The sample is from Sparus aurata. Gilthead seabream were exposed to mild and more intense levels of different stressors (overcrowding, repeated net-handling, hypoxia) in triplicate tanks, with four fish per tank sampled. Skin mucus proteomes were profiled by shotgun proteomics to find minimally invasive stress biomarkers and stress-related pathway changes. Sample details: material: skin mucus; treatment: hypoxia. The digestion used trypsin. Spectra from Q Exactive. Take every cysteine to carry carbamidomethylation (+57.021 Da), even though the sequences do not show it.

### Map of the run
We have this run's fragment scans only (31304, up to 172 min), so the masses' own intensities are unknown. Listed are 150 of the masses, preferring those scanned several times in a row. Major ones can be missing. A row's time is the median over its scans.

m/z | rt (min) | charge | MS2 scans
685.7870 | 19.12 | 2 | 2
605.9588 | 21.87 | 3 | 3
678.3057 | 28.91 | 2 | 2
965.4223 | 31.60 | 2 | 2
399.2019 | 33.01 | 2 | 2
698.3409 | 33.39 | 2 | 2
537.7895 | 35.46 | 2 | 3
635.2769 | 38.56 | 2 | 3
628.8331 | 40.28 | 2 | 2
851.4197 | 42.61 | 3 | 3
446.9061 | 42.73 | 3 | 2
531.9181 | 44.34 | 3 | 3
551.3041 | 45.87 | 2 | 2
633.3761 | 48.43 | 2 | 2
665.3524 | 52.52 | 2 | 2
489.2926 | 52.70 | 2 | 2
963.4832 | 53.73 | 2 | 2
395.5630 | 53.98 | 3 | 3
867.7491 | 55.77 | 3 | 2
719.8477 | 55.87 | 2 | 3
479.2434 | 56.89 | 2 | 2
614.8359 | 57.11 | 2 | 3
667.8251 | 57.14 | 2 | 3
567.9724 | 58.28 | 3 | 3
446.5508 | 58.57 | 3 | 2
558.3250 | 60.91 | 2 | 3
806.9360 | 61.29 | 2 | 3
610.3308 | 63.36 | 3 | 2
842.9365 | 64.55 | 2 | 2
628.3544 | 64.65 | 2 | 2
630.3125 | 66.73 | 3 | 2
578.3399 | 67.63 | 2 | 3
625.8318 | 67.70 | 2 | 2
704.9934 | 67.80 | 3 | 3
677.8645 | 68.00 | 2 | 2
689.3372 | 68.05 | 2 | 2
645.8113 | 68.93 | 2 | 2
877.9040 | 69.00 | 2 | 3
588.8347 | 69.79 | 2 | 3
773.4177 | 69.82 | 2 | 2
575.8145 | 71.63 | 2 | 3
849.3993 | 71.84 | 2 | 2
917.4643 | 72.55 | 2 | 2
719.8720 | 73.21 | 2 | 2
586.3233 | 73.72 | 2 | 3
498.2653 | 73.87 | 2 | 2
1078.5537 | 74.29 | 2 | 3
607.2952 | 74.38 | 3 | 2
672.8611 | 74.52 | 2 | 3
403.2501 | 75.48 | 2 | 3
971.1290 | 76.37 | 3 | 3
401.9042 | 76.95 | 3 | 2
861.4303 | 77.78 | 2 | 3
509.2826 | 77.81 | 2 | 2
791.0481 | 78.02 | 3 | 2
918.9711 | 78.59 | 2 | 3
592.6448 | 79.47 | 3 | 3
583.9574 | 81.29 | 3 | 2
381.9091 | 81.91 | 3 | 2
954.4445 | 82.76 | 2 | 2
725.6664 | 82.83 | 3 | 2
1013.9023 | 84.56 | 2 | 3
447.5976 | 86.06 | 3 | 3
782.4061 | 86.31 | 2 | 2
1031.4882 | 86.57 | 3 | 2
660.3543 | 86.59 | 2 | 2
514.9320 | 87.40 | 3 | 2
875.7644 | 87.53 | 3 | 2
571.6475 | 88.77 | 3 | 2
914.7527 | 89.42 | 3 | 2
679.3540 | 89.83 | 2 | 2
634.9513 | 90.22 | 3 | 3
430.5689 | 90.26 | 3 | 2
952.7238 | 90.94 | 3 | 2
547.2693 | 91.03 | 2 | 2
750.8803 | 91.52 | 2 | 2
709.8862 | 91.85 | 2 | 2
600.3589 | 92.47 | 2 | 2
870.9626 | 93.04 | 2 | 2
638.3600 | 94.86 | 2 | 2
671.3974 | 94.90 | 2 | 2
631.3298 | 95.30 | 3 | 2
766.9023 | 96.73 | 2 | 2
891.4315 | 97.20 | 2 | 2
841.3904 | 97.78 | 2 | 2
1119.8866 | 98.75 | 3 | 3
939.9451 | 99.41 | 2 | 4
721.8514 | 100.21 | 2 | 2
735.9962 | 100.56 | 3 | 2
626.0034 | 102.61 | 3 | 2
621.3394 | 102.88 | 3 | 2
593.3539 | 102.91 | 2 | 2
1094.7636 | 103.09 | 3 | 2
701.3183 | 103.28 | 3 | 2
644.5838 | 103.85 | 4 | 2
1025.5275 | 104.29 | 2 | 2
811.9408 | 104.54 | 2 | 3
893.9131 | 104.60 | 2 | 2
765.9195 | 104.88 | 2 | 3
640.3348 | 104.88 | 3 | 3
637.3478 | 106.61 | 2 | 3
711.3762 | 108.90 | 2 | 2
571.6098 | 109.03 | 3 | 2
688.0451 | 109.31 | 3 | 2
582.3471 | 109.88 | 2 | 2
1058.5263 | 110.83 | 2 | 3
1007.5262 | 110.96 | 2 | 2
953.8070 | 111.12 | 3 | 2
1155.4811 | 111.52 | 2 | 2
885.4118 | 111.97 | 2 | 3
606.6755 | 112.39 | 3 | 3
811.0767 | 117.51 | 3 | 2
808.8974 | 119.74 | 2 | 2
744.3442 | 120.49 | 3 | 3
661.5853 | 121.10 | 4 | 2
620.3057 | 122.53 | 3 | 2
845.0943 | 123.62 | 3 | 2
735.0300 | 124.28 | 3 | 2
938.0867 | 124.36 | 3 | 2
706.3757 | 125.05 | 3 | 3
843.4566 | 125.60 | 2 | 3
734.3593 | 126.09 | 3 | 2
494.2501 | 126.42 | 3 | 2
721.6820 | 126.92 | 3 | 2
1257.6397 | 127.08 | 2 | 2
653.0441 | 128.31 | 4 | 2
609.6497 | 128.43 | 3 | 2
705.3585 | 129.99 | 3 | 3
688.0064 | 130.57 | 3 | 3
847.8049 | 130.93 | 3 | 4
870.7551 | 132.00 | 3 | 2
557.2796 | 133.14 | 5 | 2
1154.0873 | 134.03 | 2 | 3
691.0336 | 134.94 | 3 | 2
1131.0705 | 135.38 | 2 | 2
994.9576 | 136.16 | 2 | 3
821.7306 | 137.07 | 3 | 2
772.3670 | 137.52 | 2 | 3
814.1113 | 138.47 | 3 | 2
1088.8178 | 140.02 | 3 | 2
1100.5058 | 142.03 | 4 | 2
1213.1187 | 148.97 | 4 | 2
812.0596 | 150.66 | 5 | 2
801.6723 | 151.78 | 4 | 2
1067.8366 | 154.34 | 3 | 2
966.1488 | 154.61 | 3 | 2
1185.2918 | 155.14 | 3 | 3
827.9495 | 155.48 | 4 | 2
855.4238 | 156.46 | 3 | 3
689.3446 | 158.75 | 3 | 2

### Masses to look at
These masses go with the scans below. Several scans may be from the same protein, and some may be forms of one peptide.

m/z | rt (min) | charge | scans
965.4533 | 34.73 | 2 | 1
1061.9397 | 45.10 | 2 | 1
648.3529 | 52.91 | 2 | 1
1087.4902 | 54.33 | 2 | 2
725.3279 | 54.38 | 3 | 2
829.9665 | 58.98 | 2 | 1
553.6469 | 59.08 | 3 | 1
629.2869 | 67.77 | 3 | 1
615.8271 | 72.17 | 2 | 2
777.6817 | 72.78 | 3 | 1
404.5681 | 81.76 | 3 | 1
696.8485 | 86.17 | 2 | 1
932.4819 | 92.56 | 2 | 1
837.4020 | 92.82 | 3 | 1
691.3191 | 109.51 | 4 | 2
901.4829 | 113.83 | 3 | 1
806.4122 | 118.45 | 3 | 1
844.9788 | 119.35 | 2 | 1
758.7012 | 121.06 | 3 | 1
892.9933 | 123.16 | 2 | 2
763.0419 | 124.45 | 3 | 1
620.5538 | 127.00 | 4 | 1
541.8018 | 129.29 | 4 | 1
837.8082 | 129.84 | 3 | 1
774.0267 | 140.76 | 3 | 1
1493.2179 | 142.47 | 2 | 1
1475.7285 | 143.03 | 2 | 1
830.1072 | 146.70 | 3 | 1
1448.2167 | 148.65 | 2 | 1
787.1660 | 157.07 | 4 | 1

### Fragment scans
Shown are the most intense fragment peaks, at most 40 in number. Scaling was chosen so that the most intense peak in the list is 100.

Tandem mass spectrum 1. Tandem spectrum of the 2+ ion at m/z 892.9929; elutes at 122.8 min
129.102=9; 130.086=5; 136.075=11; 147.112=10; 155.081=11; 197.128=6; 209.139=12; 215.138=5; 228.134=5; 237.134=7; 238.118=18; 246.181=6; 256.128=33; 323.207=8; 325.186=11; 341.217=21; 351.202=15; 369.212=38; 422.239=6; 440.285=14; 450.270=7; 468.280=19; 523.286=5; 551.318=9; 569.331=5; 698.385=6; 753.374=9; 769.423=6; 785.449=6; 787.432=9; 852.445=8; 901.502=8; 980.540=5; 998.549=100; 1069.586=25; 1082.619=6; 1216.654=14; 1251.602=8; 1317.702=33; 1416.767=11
Suggested sequence: PGTLVTFAPPNLTTEVK (near certain)
Protein: Elongation factor 1-alpha (LOC115578801, A0A671YTW0)
Ion assignments: y1-H2O (129.10); y1-NH3 (130.09); y1 (147.11); b2 (155.08); int(TL-H2O) (197.13); int(TL) (215.14); a3 (228.13); b3-H2O (238.12); y2 (246.18); b3 (256.13); int(PNL) (325.19); a4 (341.22); b4-H2O (351.20); b4 (369.21); int(PPNL) (422.24); a5 (440.29); b5-H2O (450.27); b5 (468.28); int(PPNLT) (523.29); b6-H2O (551.32); b6 (569.33); b7-H2O (698.39); b8-H2O (769.42); b8 (787.43); y8 (901.50); y9-H2O (980.54); y9 (998.55); y10 (1069.59); y11 (1216.65); y12 (1317.70); y13 (1416.77)

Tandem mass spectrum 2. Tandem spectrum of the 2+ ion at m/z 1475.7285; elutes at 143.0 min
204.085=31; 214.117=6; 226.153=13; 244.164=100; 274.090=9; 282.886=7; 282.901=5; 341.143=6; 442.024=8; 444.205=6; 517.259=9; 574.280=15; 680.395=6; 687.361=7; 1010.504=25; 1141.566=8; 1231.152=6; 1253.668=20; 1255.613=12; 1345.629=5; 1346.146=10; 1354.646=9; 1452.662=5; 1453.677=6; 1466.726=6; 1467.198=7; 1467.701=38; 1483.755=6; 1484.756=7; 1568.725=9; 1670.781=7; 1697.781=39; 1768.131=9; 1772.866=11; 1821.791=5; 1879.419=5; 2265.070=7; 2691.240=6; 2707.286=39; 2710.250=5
Suggested sequence: NVFSFYLNRNPDTEPGGELLLGGTDPK (very likely)
Protein: Cathepsin D (CTSDb, A0A024CHZ8)
Ion assignments: b2 (214.12); y2-H2O (226.15); y2 (244.16); int(EPGG) (341.14); y5 (517.26); y6 (574.28); y7 (687.36); b9 (1141.57); y13 (1253.67); b10 (1255.61); b25-NH3(2+) (1345.63); p-H2O(2+) (1466.73); p-NH3(2+) (1467.20); b12 (1467.70); y15 (1483.76); y15 M+1 (1484.76); b14 (1697.78); b25 (2707.29)

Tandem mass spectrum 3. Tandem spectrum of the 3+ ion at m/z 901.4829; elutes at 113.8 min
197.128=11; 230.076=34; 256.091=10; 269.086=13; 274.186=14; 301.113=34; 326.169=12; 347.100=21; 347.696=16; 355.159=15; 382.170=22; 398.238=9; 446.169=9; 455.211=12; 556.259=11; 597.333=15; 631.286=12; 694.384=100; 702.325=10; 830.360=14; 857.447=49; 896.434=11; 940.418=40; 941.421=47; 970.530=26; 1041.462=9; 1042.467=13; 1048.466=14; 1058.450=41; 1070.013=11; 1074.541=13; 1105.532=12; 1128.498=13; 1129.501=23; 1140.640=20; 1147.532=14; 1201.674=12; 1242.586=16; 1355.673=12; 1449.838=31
Suggested sequence: NDAPVEETPATKPIVGIIYPPPEVR (very likely)
Protein: Splicing factor 3A subunit 1 (SF3A1, A0A671UT06)
Ion assignments: int(PV) (197.13); b2 (230.08); y2 (274.19); b3 (301.11); int(PVE) (326.17); y6(2+) (347.70); int(PATK) (398.24); int(PVEE) (455.21); int(PVEET) (556.26); y5 (597.33); y6 (694.38); y7 (857.45); y8 (970.53); y10 (1140.64); y22(2+) (1201.67); y13 (1449.84)
Likely also present: GECVLISTPPFYECK, charge 2, m/z 900.42; its peaks: b3 (347.10); b4 (446.17); y7 (940.42); y8 (1041.46); y9 (1128.50)

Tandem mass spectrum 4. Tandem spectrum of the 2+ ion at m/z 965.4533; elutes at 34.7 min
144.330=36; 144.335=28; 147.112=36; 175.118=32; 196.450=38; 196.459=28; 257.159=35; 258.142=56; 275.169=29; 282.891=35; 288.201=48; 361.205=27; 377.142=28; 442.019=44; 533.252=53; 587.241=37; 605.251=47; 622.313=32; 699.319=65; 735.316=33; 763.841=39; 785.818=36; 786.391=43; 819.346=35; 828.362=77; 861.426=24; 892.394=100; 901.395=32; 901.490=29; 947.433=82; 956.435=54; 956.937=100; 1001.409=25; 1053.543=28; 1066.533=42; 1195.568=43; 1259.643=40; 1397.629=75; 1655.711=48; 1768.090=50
Suggested sequence: RPLNFAETHESDEEQK (very likely)
Protein: Calpain small subunit 1-like (LOC115569860, A0A671TVS1)
Ion assignments: y1 (147.11); y2-H2O (257.16); y2-NH3 (258.14); y2 (275.17); y4 (533.25); b12(2+) (699.32); y6 (735.32); b13(2+) (763.84); b14(2+) (828.36); b15(2+) (892.39); p-H2O(2+) (956.44); p-NH3(2+) (956.94); y8 (1001.41); b9 (1066.53); b10 (1195.57); b12 (1397.63); b14 (1655.71)

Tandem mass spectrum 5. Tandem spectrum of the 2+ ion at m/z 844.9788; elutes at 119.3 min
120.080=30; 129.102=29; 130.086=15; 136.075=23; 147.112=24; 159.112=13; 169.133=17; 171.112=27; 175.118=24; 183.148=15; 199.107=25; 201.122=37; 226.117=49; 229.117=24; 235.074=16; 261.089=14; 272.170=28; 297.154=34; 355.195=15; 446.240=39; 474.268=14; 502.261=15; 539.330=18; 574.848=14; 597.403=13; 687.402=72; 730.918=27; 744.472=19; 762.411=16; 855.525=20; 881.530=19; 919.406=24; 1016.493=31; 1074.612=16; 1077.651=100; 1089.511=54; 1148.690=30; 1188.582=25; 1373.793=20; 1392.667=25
Suggested sequence: DISPQAPVHFLVIPR (near certain)
Protein: Histidine triad nucleotide binding protein 2 (HINT2, A0A671UHA4)
Ion assignments: Imm-F (120.08); y1 (175.12); a2 (201.12); int(PQ) (226.12); b2 (229.12); y2 (272.17); int(PQA) (297.15); y9(2+) (539.33); y10(2+) (574.85); y5 (597.40); y12(2+) (687.40); y13(2+) (730.92); y6 (744.47); y7 (881.53); y9 (1077.65); y10 (1148.69); y12 (1373.79)
Likely also present: TPVGFVGLGNMGNPMAK, charge 2, m/z 845.43; its peaks: y1 (147.11); b2 (199.11); b4 (355.20); y4 (446.24); b5 (502.26); y9 (919.41); y11 (1089.51); y12 (1188.58); y14 (1392.67)

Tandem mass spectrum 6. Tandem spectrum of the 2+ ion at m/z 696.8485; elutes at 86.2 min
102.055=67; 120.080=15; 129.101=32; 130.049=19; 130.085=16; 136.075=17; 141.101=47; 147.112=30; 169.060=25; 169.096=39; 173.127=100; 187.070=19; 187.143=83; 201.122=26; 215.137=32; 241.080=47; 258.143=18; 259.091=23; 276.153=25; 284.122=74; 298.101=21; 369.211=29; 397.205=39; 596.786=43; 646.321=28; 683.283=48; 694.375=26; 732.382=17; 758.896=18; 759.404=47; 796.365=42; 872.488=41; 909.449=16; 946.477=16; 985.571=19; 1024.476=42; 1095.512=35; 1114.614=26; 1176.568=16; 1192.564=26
Suggested sequence: SIPADIIYEDEK (near certain)
Protein: Histidine triad nucleotide binding protein 2 (HINT2, A0A671UHA4)
Ion assignments: Imm-E (102.06); y1-H2O (129.10); y1-NH3 (130.09); Imm-Y (136.08); y1 (147.11); a2 (173.13); b2 (201.12); y2-H2O (258.14); y2 (276.15); int(PAD) (284.12); b4 (369.21); int(IPAD) (397.21); y10(2+) (596.79); y5 (683.28); y6 (796.37); y7 (909.45); y8 (1024.48); y9 (1095.51); y10 (1192.56)

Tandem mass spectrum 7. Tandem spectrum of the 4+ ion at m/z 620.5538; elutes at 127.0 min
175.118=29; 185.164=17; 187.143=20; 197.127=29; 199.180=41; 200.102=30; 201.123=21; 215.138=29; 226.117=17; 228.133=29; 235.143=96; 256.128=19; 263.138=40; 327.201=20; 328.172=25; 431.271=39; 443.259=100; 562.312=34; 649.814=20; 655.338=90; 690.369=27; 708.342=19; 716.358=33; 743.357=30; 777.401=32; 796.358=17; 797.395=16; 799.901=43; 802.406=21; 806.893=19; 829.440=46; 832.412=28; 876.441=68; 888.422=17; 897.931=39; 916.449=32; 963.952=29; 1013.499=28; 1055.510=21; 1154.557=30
Suggested sequence: TGPVGAAMMASTHIYDVSGAMAGRK (very likely)
Protein: Splicing factor 3b, subunit 2 (SF3B2, A0A671VAC5)
Ion assignments: int(GAA) (200.10); a3 (228.13); b3 (256.13); y4 (431.27); y5 (562.31); y7 (690.37); y8 (777.40); y16(2+) (832.41); y17(2+) (897.93); y11 (1154.56)

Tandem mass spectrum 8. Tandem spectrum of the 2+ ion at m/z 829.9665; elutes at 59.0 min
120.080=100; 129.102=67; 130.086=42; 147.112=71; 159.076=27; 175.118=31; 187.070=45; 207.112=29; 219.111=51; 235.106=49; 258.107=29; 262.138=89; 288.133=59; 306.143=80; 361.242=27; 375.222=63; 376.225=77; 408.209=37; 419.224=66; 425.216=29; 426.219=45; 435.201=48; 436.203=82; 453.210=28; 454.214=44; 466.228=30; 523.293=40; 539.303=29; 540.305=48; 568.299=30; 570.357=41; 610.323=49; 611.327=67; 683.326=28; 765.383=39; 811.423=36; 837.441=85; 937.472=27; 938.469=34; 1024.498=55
Suggested sequence: ACGVSRPVIATSVTIK (toss-up)
Protein: NHP2-like protein 1 (SNU13, A0A671TVU0), if the peptide is right
Ion assignments: y1-H2O (129.10); y1-NH3 (130.09); y1 (147.11); y3 (361.24)

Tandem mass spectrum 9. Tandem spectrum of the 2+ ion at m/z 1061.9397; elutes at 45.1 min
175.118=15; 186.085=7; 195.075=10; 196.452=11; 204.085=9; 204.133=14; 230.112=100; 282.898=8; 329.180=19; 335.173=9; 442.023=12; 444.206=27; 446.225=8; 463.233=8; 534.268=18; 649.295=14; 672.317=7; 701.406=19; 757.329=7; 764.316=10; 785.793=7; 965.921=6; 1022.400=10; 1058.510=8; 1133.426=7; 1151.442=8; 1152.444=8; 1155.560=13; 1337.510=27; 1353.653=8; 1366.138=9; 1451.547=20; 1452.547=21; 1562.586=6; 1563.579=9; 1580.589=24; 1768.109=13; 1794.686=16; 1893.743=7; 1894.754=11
Suggested sequence: TQVDVENGEEEEDDAQMGK (near certain)
Protein: Lamin B2 (LMNB2, A0A671Y0Q6)
Ion assignments: y2 (204.13); b2 (230.11); b3 (329.18); y3 (335.17); b4 (444.21); y4 (463.23); y5 (534.27); y6 (649.30); b6 (672.32); y7 (764.32); y9 (1022.40); y10-H2O (1133.43); y10 (1151.44); y10 M+1 (1152.44); y12 (1337.51); y13 (1451.55); y13 M+1 (1452.55); y14-H2O (1562.59); y14-NH3 (1563.58); y14 (1580.59); y16 (1794.69); y17 (1893.74); y17 M+1 (1894.75)

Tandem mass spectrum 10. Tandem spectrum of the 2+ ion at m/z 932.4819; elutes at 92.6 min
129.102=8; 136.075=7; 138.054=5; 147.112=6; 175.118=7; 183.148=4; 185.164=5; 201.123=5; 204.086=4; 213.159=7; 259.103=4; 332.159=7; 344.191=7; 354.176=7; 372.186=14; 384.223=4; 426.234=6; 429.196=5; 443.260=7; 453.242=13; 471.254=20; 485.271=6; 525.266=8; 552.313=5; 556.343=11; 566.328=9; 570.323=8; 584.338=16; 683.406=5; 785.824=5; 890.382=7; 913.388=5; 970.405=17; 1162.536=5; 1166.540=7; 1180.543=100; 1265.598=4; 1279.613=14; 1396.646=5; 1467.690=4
Suggested sequence: unidentified

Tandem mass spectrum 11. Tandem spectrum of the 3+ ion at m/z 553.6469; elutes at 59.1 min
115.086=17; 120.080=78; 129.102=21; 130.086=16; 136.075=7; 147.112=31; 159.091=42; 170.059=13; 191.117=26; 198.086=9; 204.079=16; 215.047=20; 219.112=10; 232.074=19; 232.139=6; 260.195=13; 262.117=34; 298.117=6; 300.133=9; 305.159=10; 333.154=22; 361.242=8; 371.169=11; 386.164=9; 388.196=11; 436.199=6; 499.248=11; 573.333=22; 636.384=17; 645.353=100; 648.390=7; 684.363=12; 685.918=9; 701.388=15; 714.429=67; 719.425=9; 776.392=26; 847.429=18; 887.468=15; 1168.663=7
Suggested sequence: ACGVSRPVIATSVTIK (near certain)
Protein: NHP2-like protein 1 (SNU13, A0A671TVU0)
Ion assignments: y1-H2O (129.10); y1-NH3 (130.09); y1 (147.11); a2 (204.08); b2 (232.07); y2 (260.20); y3 (361.24); y12(2+) (636.38); y6 (648.39); y13(2+) (685.92); y14(2+) (714.43); y7 (719.43)

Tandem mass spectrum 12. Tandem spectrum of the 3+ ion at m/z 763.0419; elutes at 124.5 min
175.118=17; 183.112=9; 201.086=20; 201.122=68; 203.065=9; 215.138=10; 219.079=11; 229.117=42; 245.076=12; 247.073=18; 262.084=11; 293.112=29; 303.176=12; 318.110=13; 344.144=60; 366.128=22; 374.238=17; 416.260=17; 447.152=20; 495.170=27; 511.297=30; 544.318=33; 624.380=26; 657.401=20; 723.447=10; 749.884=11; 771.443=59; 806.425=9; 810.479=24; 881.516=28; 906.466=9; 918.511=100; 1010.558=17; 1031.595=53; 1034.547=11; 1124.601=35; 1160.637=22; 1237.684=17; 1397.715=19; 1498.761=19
Suggested sequence: no reliable match

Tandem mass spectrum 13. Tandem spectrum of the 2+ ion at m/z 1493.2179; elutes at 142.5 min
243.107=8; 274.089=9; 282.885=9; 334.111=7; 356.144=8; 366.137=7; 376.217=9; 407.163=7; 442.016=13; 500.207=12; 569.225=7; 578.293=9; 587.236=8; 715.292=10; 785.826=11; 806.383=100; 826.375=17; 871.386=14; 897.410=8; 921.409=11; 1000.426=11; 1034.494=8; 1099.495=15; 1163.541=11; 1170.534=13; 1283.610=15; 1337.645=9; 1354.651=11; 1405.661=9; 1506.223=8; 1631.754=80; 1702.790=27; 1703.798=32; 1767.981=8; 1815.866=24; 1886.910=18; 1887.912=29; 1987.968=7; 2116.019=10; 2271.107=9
Suggested sequence: AGGGQESQGVEVALAPEELELDPMAMTQK (near certain)
Protein: Splicing factor 3b, subunit 2 (SF3B2, A0A671VAC5)
Ion assignments: b4 (243.11); int(PEE) (356.14); y3 (376.22); b6 (500.21); b7-H2O (569.23); y5 (578.29); b7 (587.24); b8 (715.29); y7 (806.38); b10 (871.39); y8 (921.41); b11 (1000.43); y9 (1034.49); b12 (1099.50); y10 (1163.54); b13 (1170.53); b14 (1283.61); b15 (1354.65); y12 (1405.66); y14 (1631.75); y15 (1702.79); y15 M+1 (1703.80); y16 (1815.87); y17 (1886.91); y17 M+1 (1887.91); y21 (2271.11)

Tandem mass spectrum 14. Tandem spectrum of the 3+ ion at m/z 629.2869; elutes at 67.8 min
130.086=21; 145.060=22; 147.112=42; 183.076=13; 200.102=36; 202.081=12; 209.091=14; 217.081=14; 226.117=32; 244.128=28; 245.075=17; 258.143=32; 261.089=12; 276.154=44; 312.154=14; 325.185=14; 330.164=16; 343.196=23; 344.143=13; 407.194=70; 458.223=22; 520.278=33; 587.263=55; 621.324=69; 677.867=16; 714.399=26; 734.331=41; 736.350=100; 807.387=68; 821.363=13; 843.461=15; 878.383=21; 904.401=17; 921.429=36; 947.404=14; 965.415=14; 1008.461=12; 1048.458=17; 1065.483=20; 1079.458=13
Suggested sequence: DKVDEFSGSNADTLMEK (near certain)
Protein: Thioredoxin (txnb, A0A671UH17)
Ion assignments: y1-NH3 (130.09); int(SG) (145.06); y1 (147.11); int(SN) (202.08); int(DT) (217.08); b2-H2O (226.12); b2 (244.13); int(DE) (245.08); y2-H2O (258.14); int(ME) (261.09); y2 (276.15); int(DTL-H2O) (312.15); b3-H2O (325.19); int(DTL) (330.16); b3 (343.20); int(VDE) (344.14); y3 (407.19); b4 (458.22); y4 (520.28); b5 (587.26); y5 (621.32); b6 (734.33); y6 (736.35); y7 (807.39); b7 (821.36); b8 (878.38); y8-NH3 (904.40); y8 (921.43); b9-H2O (947.40); b9 (965.42); y9 (1008.46); y10-NH3 (1048.46); y10 (1065.48); b10 (1079.46)

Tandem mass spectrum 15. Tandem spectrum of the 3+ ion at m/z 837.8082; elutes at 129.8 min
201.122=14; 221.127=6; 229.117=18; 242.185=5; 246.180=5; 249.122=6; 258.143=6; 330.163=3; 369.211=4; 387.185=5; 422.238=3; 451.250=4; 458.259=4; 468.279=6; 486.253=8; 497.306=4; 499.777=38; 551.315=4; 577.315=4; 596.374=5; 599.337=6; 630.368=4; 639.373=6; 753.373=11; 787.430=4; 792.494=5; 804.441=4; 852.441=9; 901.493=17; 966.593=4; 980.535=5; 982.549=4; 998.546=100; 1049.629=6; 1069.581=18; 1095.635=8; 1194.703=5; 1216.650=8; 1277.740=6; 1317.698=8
Compared with scan 1, the neutral mass is about 726.43 Da heavier. Recurring here: that scan's y2, y8, y9, y10, y11 and y12. Shifted by that mass: scan 1's b3 to 982.55 (b10 here), b4 to 1095.64 (b11 here), b5 to 1194.70 (b12 here).
Suggested sequence: VETGVLKPGTLVTFAPPNLTTEVK (near certain)
Protein: Elongation factor 1-alpha (LOC115578801, A0A671YTW0)
Ion assignments: a2 (201.12); int(TF-CO) (221.13); b2 (229.12); int(LK) (242.19); y2 (246.18); int(TF) (249.12); int(TGV) (258.14); b3 (330.16); int(PGTL) (369.21); b4 (387.19); int(PPNL) (422.24); y8(2+) (451.25); y4-H2O (458.26); int(PGTLV) (468.28); b5 (486.25); y9(2+) (499.78); y5 (577.32); b6 (599.34); b13-H2O(2+) (639.37); y7 (804.44); y8 (901.49); y9-H2O (980.54); b10 (982.55); y9 (998.55); y10 (1069.58); b11 (1095.64); b12 (1194.70); y11 (1216.65); b13-H2O (1277.74); y12 (1317.70)

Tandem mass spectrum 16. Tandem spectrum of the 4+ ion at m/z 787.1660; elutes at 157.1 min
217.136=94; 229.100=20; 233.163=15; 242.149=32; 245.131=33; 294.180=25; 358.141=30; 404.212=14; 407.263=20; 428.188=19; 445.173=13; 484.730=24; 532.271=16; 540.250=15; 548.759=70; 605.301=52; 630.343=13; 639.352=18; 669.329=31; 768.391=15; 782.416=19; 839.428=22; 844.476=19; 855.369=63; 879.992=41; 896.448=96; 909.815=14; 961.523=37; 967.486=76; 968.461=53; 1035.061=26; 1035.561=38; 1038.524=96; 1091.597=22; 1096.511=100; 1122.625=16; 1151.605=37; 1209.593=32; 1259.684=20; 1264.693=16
Suggested sequence: unassigned

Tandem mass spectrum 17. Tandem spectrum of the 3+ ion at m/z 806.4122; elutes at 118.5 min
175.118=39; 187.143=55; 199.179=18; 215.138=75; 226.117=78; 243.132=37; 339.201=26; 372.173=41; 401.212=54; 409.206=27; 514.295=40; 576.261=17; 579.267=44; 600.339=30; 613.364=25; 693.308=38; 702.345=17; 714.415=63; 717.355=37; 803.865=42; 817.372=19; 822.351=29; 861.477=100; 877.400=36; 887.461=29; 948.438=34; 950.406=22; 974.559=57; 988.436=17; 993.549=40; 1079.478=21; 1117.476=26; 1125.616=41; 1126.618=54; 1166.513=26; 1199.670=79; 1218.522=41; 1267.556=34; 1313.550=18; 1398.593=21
Suggested sequence: KIEEAMDGNETPQLFTVLPER (very likely)
Protein: Splicing factor 3b, subunit 2 (SF3B2, A0A671VAC5)
Ion assignments: y1 (175.12); int(PQL) (339.20); int(IEE) (372.17); y3 (401.21); y4 (514.30); y10(2+) (600.34); y5 (613.36); b6 (702.35); y6 (714.42); b7 (817.37); y7 (861.48); y8 (974.56); b9 (988.44); b10 (1117.48); y10 (1199.67); b11 (1218.52)

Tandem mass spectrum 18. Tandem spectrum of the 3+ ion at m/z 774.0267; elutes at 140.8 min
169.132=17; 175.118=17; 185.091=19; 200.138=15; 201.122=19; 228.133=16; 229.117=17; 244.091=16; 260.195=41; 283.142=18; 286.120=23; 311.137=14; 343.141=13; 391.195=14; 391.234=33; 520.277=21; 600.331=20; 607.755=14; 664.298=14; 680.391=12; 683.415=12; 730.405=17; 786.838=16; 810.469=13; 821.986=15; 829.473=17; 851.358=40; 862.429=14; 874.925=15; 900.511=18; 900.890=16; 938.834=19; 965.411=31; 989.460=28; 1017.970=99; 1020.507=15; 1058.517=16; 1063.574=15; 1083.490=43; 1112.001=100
Suggested sequence: PGMGGGDEERVELMNEVEMLK (near certain)
Protein: Microtubule-associated protein RP/EB family member 1 (MAPRE1, A0A671Z0T7)
Ion assignments: int(VE-CO) (201.12); int(VE) (229.12); int(NE) (244.09); y2 (260.20); b3 (286.12); b4 (343.14); y3 (391.23); y4 (520.28); b12(2+) (607.76); b13(2+) (664.30); b15(2+) (786.84); b16(2+) (851.36); y7 (862.43); y14(2+) (874.93); b17(2+) (900.89); b18(2+) (965.41); y17(2+) (989.46); y18(2+) (1017.97); y19(2+) (1083.49); y20(2+) (1112.00)

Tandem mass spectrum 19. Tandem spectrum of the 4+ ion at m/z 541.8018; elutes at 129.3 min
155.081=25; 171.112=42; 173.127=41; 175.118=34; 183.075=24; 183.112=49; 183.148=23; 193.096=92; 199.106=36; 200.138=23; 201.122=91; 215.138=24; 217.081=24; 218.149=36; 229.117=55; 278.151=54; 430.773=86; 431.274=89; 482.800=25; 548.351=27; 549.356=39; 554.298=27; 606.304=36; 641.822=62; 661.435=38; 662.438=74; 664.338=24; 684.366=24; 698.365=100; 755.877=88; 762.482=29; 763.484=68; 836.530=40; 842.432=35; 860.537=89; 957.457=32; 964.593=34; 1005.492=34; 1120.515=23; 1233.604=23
Suggested sequence: ISEAKDDDVELLGHLLVVAK (toss-up)
Protein: Histidine triad nucleotide binding protein 2 (HINT2, A0A671UHA4), if the peptide is right
Ion assignments: a2 (173.13); b2-H2O (183.11); y2-H2O (200.14); b2 (201.12); y2 (218.15); y19(3+) (684.37); y7-NH3 (762.48); y8 (836.53)

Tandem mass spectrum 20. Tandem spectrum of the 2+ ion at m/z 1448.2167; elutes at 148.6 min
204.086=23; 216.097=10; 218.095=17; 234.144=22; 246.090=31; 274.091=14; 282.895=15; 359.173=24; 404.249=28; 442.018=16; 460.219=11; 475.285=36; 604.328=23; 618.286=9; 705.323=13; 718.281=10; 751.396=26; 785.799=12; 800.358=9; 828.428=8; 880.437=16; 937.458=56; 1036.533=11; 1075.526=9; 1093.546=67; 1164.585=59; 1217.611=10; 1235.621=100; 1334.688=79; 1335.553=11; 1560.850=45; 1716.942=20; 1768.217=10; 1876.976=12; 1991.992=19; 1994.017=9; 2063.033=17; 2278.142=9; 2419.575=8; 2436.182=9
Suggested sequence: NMITGTSQADCGVLIVAAGVGEFEAGISK (near certain)
Protein: Elongation factor 1-alpha (LOC115578801, A0A671YTW0)
Ion assignments: int(SQ) (216.10); a2 (218.10); y2 (234.14); b2 (246.09); b3 (359.17); y4 (404.25); b4 (460.22); y5 (475.29); y6 (604.33); b6 (618.29); b7 (705.32); y7 (751.40); y8 (880.44); y9 (937.46); y10 (1036.53); y11-H2O (1075.53); y11 (1093.55); y12 (1164.59); y13-H2O (1217.61); y13 (1235.62); y14 (1334.69); b13 (1335.55); y16 (1560.85); y18 (1716.94); y19 (1876.98); y20 (1991.99); y21 (2063.03); y23 (2278.14); y25 (2436.18)

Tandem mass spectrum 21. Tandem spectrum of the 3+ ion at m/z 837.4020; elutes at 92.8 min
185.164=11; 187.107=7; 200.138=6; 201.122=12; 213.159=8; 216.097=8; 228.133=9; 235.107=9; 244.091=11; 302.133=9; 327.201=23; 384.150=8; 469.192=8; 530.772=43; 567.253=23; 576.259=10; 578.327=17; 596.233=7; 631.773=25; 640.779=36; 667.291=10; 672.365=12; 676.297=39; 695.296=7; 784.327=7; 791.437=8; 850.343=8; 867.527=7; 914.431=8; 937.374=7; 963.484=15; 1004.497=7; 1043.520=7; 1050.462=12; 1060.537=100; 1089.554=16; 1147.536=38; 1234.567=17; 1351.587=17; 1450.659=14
Suggested sequence: SVEMHHESLTEAVPGDNVGFNIK (near certain)
Protein: Elongation factor 1-alpha (LOC115578801, A0A671YTW0)
Ion assignments: b2 (187.11); int(NI-CO) (200.14); int(SL) (201.12); int(NI) (228.13); int(TEA) (302.13); int(PGDN) (384.15); b8(2+) (469.19); y10(2+) (530.77); b10-H2O(2+) (567.25); b10(2+) (576.26); y5 (578.33); b11-H2O(2+) (631.77); b11(2+) (640.78); b12-H2O(2+) (667.29); b12(2+) (676.30); y7 (791.44); b7 (850.34); b8 (937.37); y9 (963.48); y10-NH3 (1043.52); b9 (1050.46); y10 (1060.54); b12 (1351.59); b13 (1450.66)

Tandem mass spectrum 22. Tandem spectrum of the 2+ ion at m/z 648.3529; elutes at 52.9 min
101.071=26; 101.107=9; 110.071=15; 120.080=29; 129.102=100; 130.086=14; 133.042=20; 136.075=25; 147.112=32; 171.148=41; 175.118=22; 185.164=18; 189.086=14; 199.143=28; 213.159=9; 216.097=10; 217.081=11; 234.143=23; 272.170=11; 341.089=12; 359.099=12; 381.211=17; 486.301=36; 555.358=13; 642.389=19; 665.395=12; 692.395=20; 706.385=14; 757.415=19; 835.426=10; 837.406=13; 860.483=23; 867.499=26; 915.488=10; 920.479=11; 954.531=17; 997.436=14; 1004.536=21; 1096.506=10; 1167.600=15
Suggested sequence: KYGSPAPTIFSK (near certain)
Protein: Histidine triad nucleotide binding protein 2 (HINT2, A0A671UHA4)
Ion assignments: a1 (101.11); Imm-F (120.08); y1-H2O (129.10); y1-NH3 (130.09); Imm-Y (136.08); y1 (147.11); y2 (234.14); y3 (381.21); y6 (692.40); y8 (860.48); b9 (915.49); y10 (1004.54); y11 (1167.60)

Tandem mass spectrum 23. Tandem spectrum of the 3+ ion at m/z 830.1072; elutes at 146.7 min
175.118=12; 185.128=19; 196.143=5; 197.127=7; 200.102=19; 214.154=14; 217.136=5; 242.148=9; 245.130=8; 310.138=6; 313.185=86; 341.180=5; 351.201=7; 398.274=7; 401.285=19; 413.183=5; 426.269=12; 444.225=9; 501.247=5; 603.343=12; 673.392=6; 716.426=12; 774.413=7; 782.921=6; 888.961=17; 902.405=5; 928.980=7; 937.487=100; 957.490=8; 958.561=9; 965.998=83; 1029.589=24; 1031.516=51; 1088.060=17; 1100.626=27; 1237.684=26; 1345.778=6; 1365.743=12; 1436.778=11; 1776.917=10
Suggested sequence: IAQIMGPPDQAQHAAEIISDLLR via the M+1 peak (very likely)
Protein: Far upstream element (FUSE) binding protein 1 (FUBP1, A0A671VBB2)
Ion assignments: y1 (175.12); b2 (185.13); int(AQ) (200.10); int(QI-CO) (214.15); int(IM-CO) (217.14); int(QI) (242.15); int(IM) (245.13); int(PPD) (310.14); b3 (313.19); a4 (398.27); y3 (401.29); b4 (426.27); int(AQIM) (444.23); y5 (603.34); y6 (716.43); y14-NH3(2+) (774.41); y14(2+) (782.92); y16(2+) (888.96); y17-NH3(2+) (928.98); y17(2+) (937.49); y18-NH3(2+) (957.49); y8 (958.56); y18(2+) (966.00); y9 (1029.59); y19(2+) (1031.52); y20(2+) (1088.06); y10 (1100.63); y11 (1237.68); y12 (1365.74); y13 (1436.78); y16 (1776.92)

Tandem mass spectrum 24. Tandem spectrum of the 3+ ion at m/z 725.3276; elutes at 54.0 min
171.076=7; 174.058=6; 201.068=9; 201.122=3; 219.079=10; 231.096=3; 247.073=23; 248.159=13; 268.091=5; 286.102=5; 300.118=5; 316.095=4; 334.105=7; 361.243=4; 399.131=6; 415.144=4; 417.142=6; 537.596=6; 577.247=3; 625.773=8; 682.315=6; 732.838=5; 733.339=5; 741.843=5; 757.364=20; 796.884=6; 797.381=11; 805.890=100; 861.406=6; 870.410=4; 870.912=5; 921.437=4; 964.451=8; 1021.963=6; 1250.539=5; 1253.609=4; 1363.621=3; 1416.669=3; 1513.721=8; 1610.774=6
Suggested sequence: MDSTEPPYSENRYNEITK (near certain)
Protein: Elongation factor 1-alpha (LOC115578801, A0A671YTW0)
Ion assignments: a2 (219.08); int(TE) (231.10); b2 (247.07); y2 (248.16); b3-H2O (316.10); b3 (334.11); y3 (361.24); b4-H2O (417.14); y12(2+) (757.36); y13-H2O(2+) (796.88); y13-NH3(2+) (797.38); y13(2+) (805.89); y14-H2O(2+) (861.41); y14(2+) (870.41); y14(2+) M+1 (870.91); y16(2+) (964.45); y17(2+) (1021.96); y10 (1253.61); y11 (1416.67); y12 (1513.72); y13 (1610.77)

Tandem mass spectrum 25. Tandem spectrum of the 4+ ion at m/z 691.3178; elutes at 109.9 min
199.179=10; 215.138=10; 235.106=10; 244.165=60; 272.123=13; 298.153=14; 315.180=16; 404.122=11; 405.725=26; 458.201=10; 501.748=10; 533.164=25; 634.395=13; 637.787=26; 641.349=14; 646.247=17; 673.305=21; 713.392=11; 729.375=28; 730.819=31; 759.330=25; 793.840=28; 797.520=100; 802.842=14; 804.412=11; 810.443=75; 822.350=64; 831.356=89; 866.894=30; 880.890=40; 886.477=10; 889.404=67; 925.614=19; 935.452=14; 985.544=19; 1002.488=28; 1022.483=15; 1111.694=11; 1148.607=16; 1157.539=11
Suggested sequence: RWQGIYMSHDADGSGVICDQELPK (very likely)
Protein: Calpain small subunit 1-like (LOC115569860, A0A671TVS1)
Ion assignments: y2 (244.17); int(CDQ) (404.12); y8(2+) (501.75); int(CDQE) (533.16); b10(2+) (637.79); b5 (641.35); b11(2+) (673.31); y6 (729.38); b12(2+) (730.82); b13(2+) (759.33); b14-H2O(2+) (793.84); b14(2+) (802.84); b6 (804.41); b15-H2O(2+) (822.35); b15(2+) (831.36); b16(2+) (880.89); y7 (889.40); b7 (935.45); y8 (1002.49); b8 (1022.48)
Likely also present: DGVWKPTLVLVR, charge 2, m/z 691.91; its peaks: b3 (272.12); b4 (458.20); y7 (797.52); y8 (925.61); y9 (1111.69)

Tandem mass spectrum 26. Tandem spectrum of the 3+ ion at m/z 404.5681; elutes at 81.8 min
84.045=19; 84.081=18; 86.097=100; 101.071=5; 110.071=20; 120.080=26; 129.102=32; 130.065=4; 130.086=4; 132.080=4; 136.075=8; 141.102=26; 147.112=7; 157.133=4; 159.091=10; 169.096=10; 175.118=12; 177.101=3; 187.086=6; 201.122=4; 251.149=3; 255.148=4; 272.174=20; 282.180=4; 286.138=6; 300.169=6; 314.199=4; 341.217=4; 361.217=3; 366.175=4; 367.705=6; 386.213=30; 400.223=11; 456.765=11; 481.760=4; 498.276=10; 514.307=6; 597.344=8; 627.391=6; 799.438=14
Suggested sequence: LWIGDLKPNR (near certain)
Protein: Beta-2-glycoprotein 1 (APOH, A0A671UAX0)
Ion assignments: Imm-K-NH3 (84.08); Imm-L/I (86.10); Imm-W (159.09); y1 (175.12); a2 (272.17); int(IGD) (286.14); b2 (300.17); y5(2+) (314.20); y3 (386.21); y7(2+) (400.22); y8(2+) (456.77); y4 (514.31); y5 (627.39); y7 (799.44)

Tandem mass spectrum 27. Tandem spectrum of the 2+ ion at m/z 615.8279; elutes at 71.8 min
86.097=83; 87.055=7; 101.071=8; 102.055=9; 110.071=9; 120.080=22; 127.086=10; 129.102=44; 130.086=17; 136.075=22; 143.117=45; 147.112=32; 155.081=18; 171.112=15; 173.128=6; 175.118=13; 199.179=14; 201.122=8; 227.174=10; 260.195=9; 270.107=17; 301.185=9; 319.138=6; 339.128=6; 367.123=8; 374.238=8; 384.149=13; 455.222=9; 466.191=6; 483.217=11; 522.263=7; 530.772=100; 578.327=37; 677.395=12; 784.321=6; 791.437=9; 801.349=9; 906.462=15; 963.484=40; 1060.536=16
Against scan 21, the neutral mass is about 1279.54 Da lighter. Recurring here: that scan's y5, y7, y9, y10 and y10(2+). Shifted by that mass: scan 21's b13 to 171.11 (b2 here).
Suggested sequence: AVPGDNVGFNIK (near certain)
Protein: Elongation factor 1-alpha (LOC115578801, A0A671YTW0)
Ion assignments: Imm-L/I (86.10); Imm-N (87.06); Imm-F (120.08); int(PG-CO) (127.09); y1-H2O (129.10); y1-NH3 (130.09); a2 (143.12); y1 (147.11); int(PG) (155.08); b2 (171.11); y2 (260.20); int(PGD) (270.11); int(GFN) (319.14); y3 (374.24); int(PGDN) (384.15); int(PGDNV) (483.22); y10-NH3(2+) (522.26); y10(2+) (530.77); y5 (578.33); y6 (677.40); y7 (791.44); y8 (906.46); y9 (963.48); y10 (1060.54)

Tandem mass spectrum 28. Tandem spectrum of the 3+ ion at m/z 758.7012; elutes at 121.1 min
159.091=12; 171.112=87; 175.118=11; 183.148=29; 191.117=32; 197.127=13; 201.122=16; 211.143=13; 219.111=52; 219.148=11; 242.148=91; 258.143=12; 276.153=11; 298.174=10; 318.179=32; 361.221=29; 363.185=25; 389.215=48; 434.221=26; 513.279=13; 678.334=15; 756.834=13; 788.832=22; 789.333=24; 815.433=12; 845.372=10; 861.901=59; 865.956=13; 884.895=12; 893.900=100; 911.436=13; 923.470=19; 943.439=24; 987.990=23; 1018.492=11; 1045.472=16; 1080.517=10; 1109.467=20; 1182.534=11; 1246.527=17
Suggested sequence: AVAFVPISGWHGDNM(ox)LEASEK (near certain)
Protein: Elongation factor 1-alpha (LOC115578801, A0A671YTW0)
Ion assignments: Imm-W (159.09); b2 (171.11); int(PI-CO) (183.15); int(AF-CO) (191.12); int(VP) (197.13); int(IS) (201.12); int(PI) (211.14); int(AF) (219.11); b3 (242.15); y2-H2O (258.14); y2 (276.15); int(PIS) (298.17); int(VAF) (318.18); a4 (361.22); y3 (363.19); b4 (389.22); y4 (434.22); int(PISGWH) (678.33); y14-CH4SO(2+) (756.83); y14(2+) (788.83); y14(2+) M+1 (789.33); y15(2+) (845.37); y16-CH4SO(2+) (861.90); y16-H2O(2+) (884.90); y16(2+) (893.90); y17-CH4SO(2+) (911.44); y17(2+) (943.44); y10-CH4SO (1045.47); y10 (1109.47); y11-CH4SO (1182.53); y11 (1246.53)

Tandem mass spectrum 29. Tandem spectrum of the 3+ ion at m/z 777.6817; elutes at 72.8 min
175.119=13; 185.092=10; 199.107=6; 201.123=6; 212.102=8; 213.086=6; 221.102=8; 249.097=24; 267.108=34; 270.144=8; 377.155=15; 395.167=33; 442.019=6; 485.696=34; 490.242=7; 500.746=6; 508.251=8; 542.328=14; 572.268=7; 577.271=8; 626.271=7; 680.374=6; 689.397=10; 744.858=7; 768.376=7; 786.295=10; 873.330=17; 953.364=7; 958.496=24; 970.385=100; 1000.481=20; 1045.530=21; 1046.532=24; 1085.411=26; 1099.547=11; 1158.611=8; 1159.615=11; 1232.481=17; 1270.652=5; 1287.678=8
Suggested sequence: WNKPTASSGAVFDPSCQCYR (very likely)
Protein: Meprin A subunit (A0A671XG73)
Ion assignments: y1 (175.12); int(PS) (185.09); int(PT) (199.11); int(DP) (213.09); int(PTA) (270.14); y7(2+) (485.70); b10(2+) (500.75); y4 (626.27); y5 (786.30); y6 (873.33); y7-NH3 (953.36); y7 (970.39); b10 (1000.48); y8 (1085.41); b11 (1099.55); y9 (1232.48)

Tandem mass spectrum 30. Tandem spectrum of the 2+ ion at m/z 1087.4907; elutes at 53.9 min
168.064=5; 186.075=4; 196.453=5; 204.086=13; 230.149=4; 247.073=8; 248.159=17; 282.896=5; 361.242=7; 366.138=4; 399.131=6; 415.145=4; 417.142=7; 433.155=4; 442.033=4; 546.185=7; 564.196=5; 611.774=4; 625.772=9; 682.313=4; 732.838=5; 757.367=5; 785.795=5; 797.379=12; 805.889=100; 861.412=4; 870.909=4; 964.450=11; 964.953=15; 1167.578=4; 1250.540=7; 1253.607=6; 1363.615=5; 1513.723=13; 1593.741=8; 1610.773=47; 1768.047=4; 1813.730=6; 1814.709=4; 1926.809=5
The same neutral mass as scan 24, in a different charge state and at about the same time. The peaks in common include that scan's y2, y3, y10, y12, y12(2+), y13, y13(2+) and y16(2+).
Suggested sequence: MDSTEPPYSENRYNEITK (very likely)
Protein: Elongation factor 1-alpha (LOC115578801, A0A671YTW0)
Ion assignments: y2-H2O (230.15); b2 (247.07); y2 (248.16); y3 (361.24); b4-H2O (417.14); int(DSTE) (433.16); b5-H2O (546.19); b5 (564.20); y12(2+) (757.37); y13-NH3(2+) (797.38); y13(2+) (805.89); y14-H2O(2+) (861.41); y16(2+) (964.45); y16(2+) M+1 (964.95); y10 (1253.61); y12 (1513.72); y13-NH3 (1593.74); y13 (1610.77); b15 (1813.73); b16 (1926.81)

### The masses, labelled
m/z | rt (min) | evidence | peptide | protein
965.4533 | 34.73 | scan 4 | RPLNFAETHESDEEQK | Calpain small subunit 1-like (A0A671TVS1)
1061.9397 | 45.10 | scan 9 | TQVDVENGEEEEDDAQMGK | LMNB2
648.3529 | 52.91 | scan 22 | KYGSPAPTIFSK | HINT2
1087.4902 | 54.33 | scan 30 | MDSTEPPYSENRYNEITK | Elongation factor 1-alpha (A0A671YTW0)
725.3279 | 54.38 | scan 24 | MDSTEPPYSENRYNEITK | Elongation factor 1-alpha (A0A671YTW0)
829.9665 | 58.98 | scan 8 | ACGVSRPVIATSVTIK (uncertain) | SNU13, if the peptide is right
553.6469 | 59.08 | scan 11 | ACGVSRPVIATSVTIK | SNU13
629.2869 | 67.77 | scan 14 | DKVDEFSGSNADTLMEK | txnb
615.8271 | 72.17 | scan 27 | AVPGDNVGFNIK | Elongation factor 1-alpha (A0A671YTW0)
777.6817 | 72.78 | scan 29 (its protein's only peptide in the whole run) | WNKPTASSGAVFDPSCQCYR | Meprin A subunit (A0A671XG73) (rests on one peptide)
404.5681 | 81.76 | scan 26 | LWIGDLKPNR | APOH
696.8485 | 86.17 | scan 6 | SIPADIIYEDEK | HINT2
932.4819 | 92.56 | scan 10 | unassigned | -
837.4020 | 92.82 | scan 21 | SVEMHHESLTEAVPGDNVGFNIK | Elongation factor 1-alpha (A0A671YTW0)
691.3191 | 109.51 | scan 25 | RWQGIYMSHDADGSGVICDQELPK | Calpain small subunit 1-like (A0A671TVS1)
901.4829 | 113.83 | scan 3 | NDAPVEETPATKPIVGIIYPPPEVR | SF3A1
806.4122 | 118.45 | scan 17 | KIEEAMDGNETPQLFTVLPER | SF3B2
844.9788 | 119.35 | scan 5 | DISPQAPVHFLVIPR | HINT2
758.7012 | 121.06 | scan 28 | AVAFVPISGWHGDNM(ox)LEASEK | Elongation factor 1-alpha (A0A671YTW0)
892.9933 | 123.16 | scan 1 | PGTLVTFAPPNLTTEVK | Elongation factor 1-alpha (A0A671YTW0)
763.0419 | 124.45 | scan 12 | unassigned | -
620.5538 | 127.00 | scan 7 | TGPVGAAMMASTHIYDVSGAMAGRK | SF3B2
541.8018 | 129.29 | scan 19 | ISEAKDDDVELLGHLLVVAK (uncertain) | HINT2, if the peptide is right
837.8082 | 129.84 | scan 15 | VETGVLKPGTLVTFAPPNLTTEVK | Elongation factor 1-alpha (A0A671YTW0)
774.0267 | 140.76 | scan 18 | PGMGGGDEERVELMNEVEMLK | MAPRE1
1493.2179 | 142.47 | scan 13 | AGGGQESQGVEVALAPEELELDPMAMTQK | SF3B2
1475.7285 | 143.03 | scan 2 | NVFSFYLNRNPDTEPGGELLLGGTDPK | CTSDb
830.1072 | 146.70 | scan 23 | IAQIMGPPDQAQHAAEIISDLLR via the M+1 peak | FUBP1
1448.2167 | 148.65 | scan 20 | NMITGTSQADCGVLIVAAGVGEFEAGISK | Elongation factor 1-alpha (A0A671YTW0)
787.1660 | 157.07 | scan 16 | unassigned | -

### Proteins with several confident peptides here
- Scans 1, 15, 20, 21, 24, 27, 28 and 30: 7 peptides of Elongation factor 1-alpha (LOC115578801, A0A671YTW0). These scans cover residues 101-129, 155-172, 187-207 and 267-313 of its 462 residues.
- Scans 4 and 25: 2 peptides of Calpain small subunit 1-like (LOC115569860, A0A671TVS1). These scans cover residues 237-252 and 325-348 of its 420 residues.
- Scans 5, 6 and 22: 3 peptides of Histidine triad nucleotide binding protein 2 (HINT2, A0A671UHA4). These scans cover residues 48-59, 64-75 and 81-95 of its 164 residues. Scan 19 may belong here too.
- Scans 7, 13 and 17: 3 peptides of Splicing factor 3b, subunit 2 (SF3B2, A0A671VAC5). These scans cover residues 756-776 and 778-831 of its 883 residues.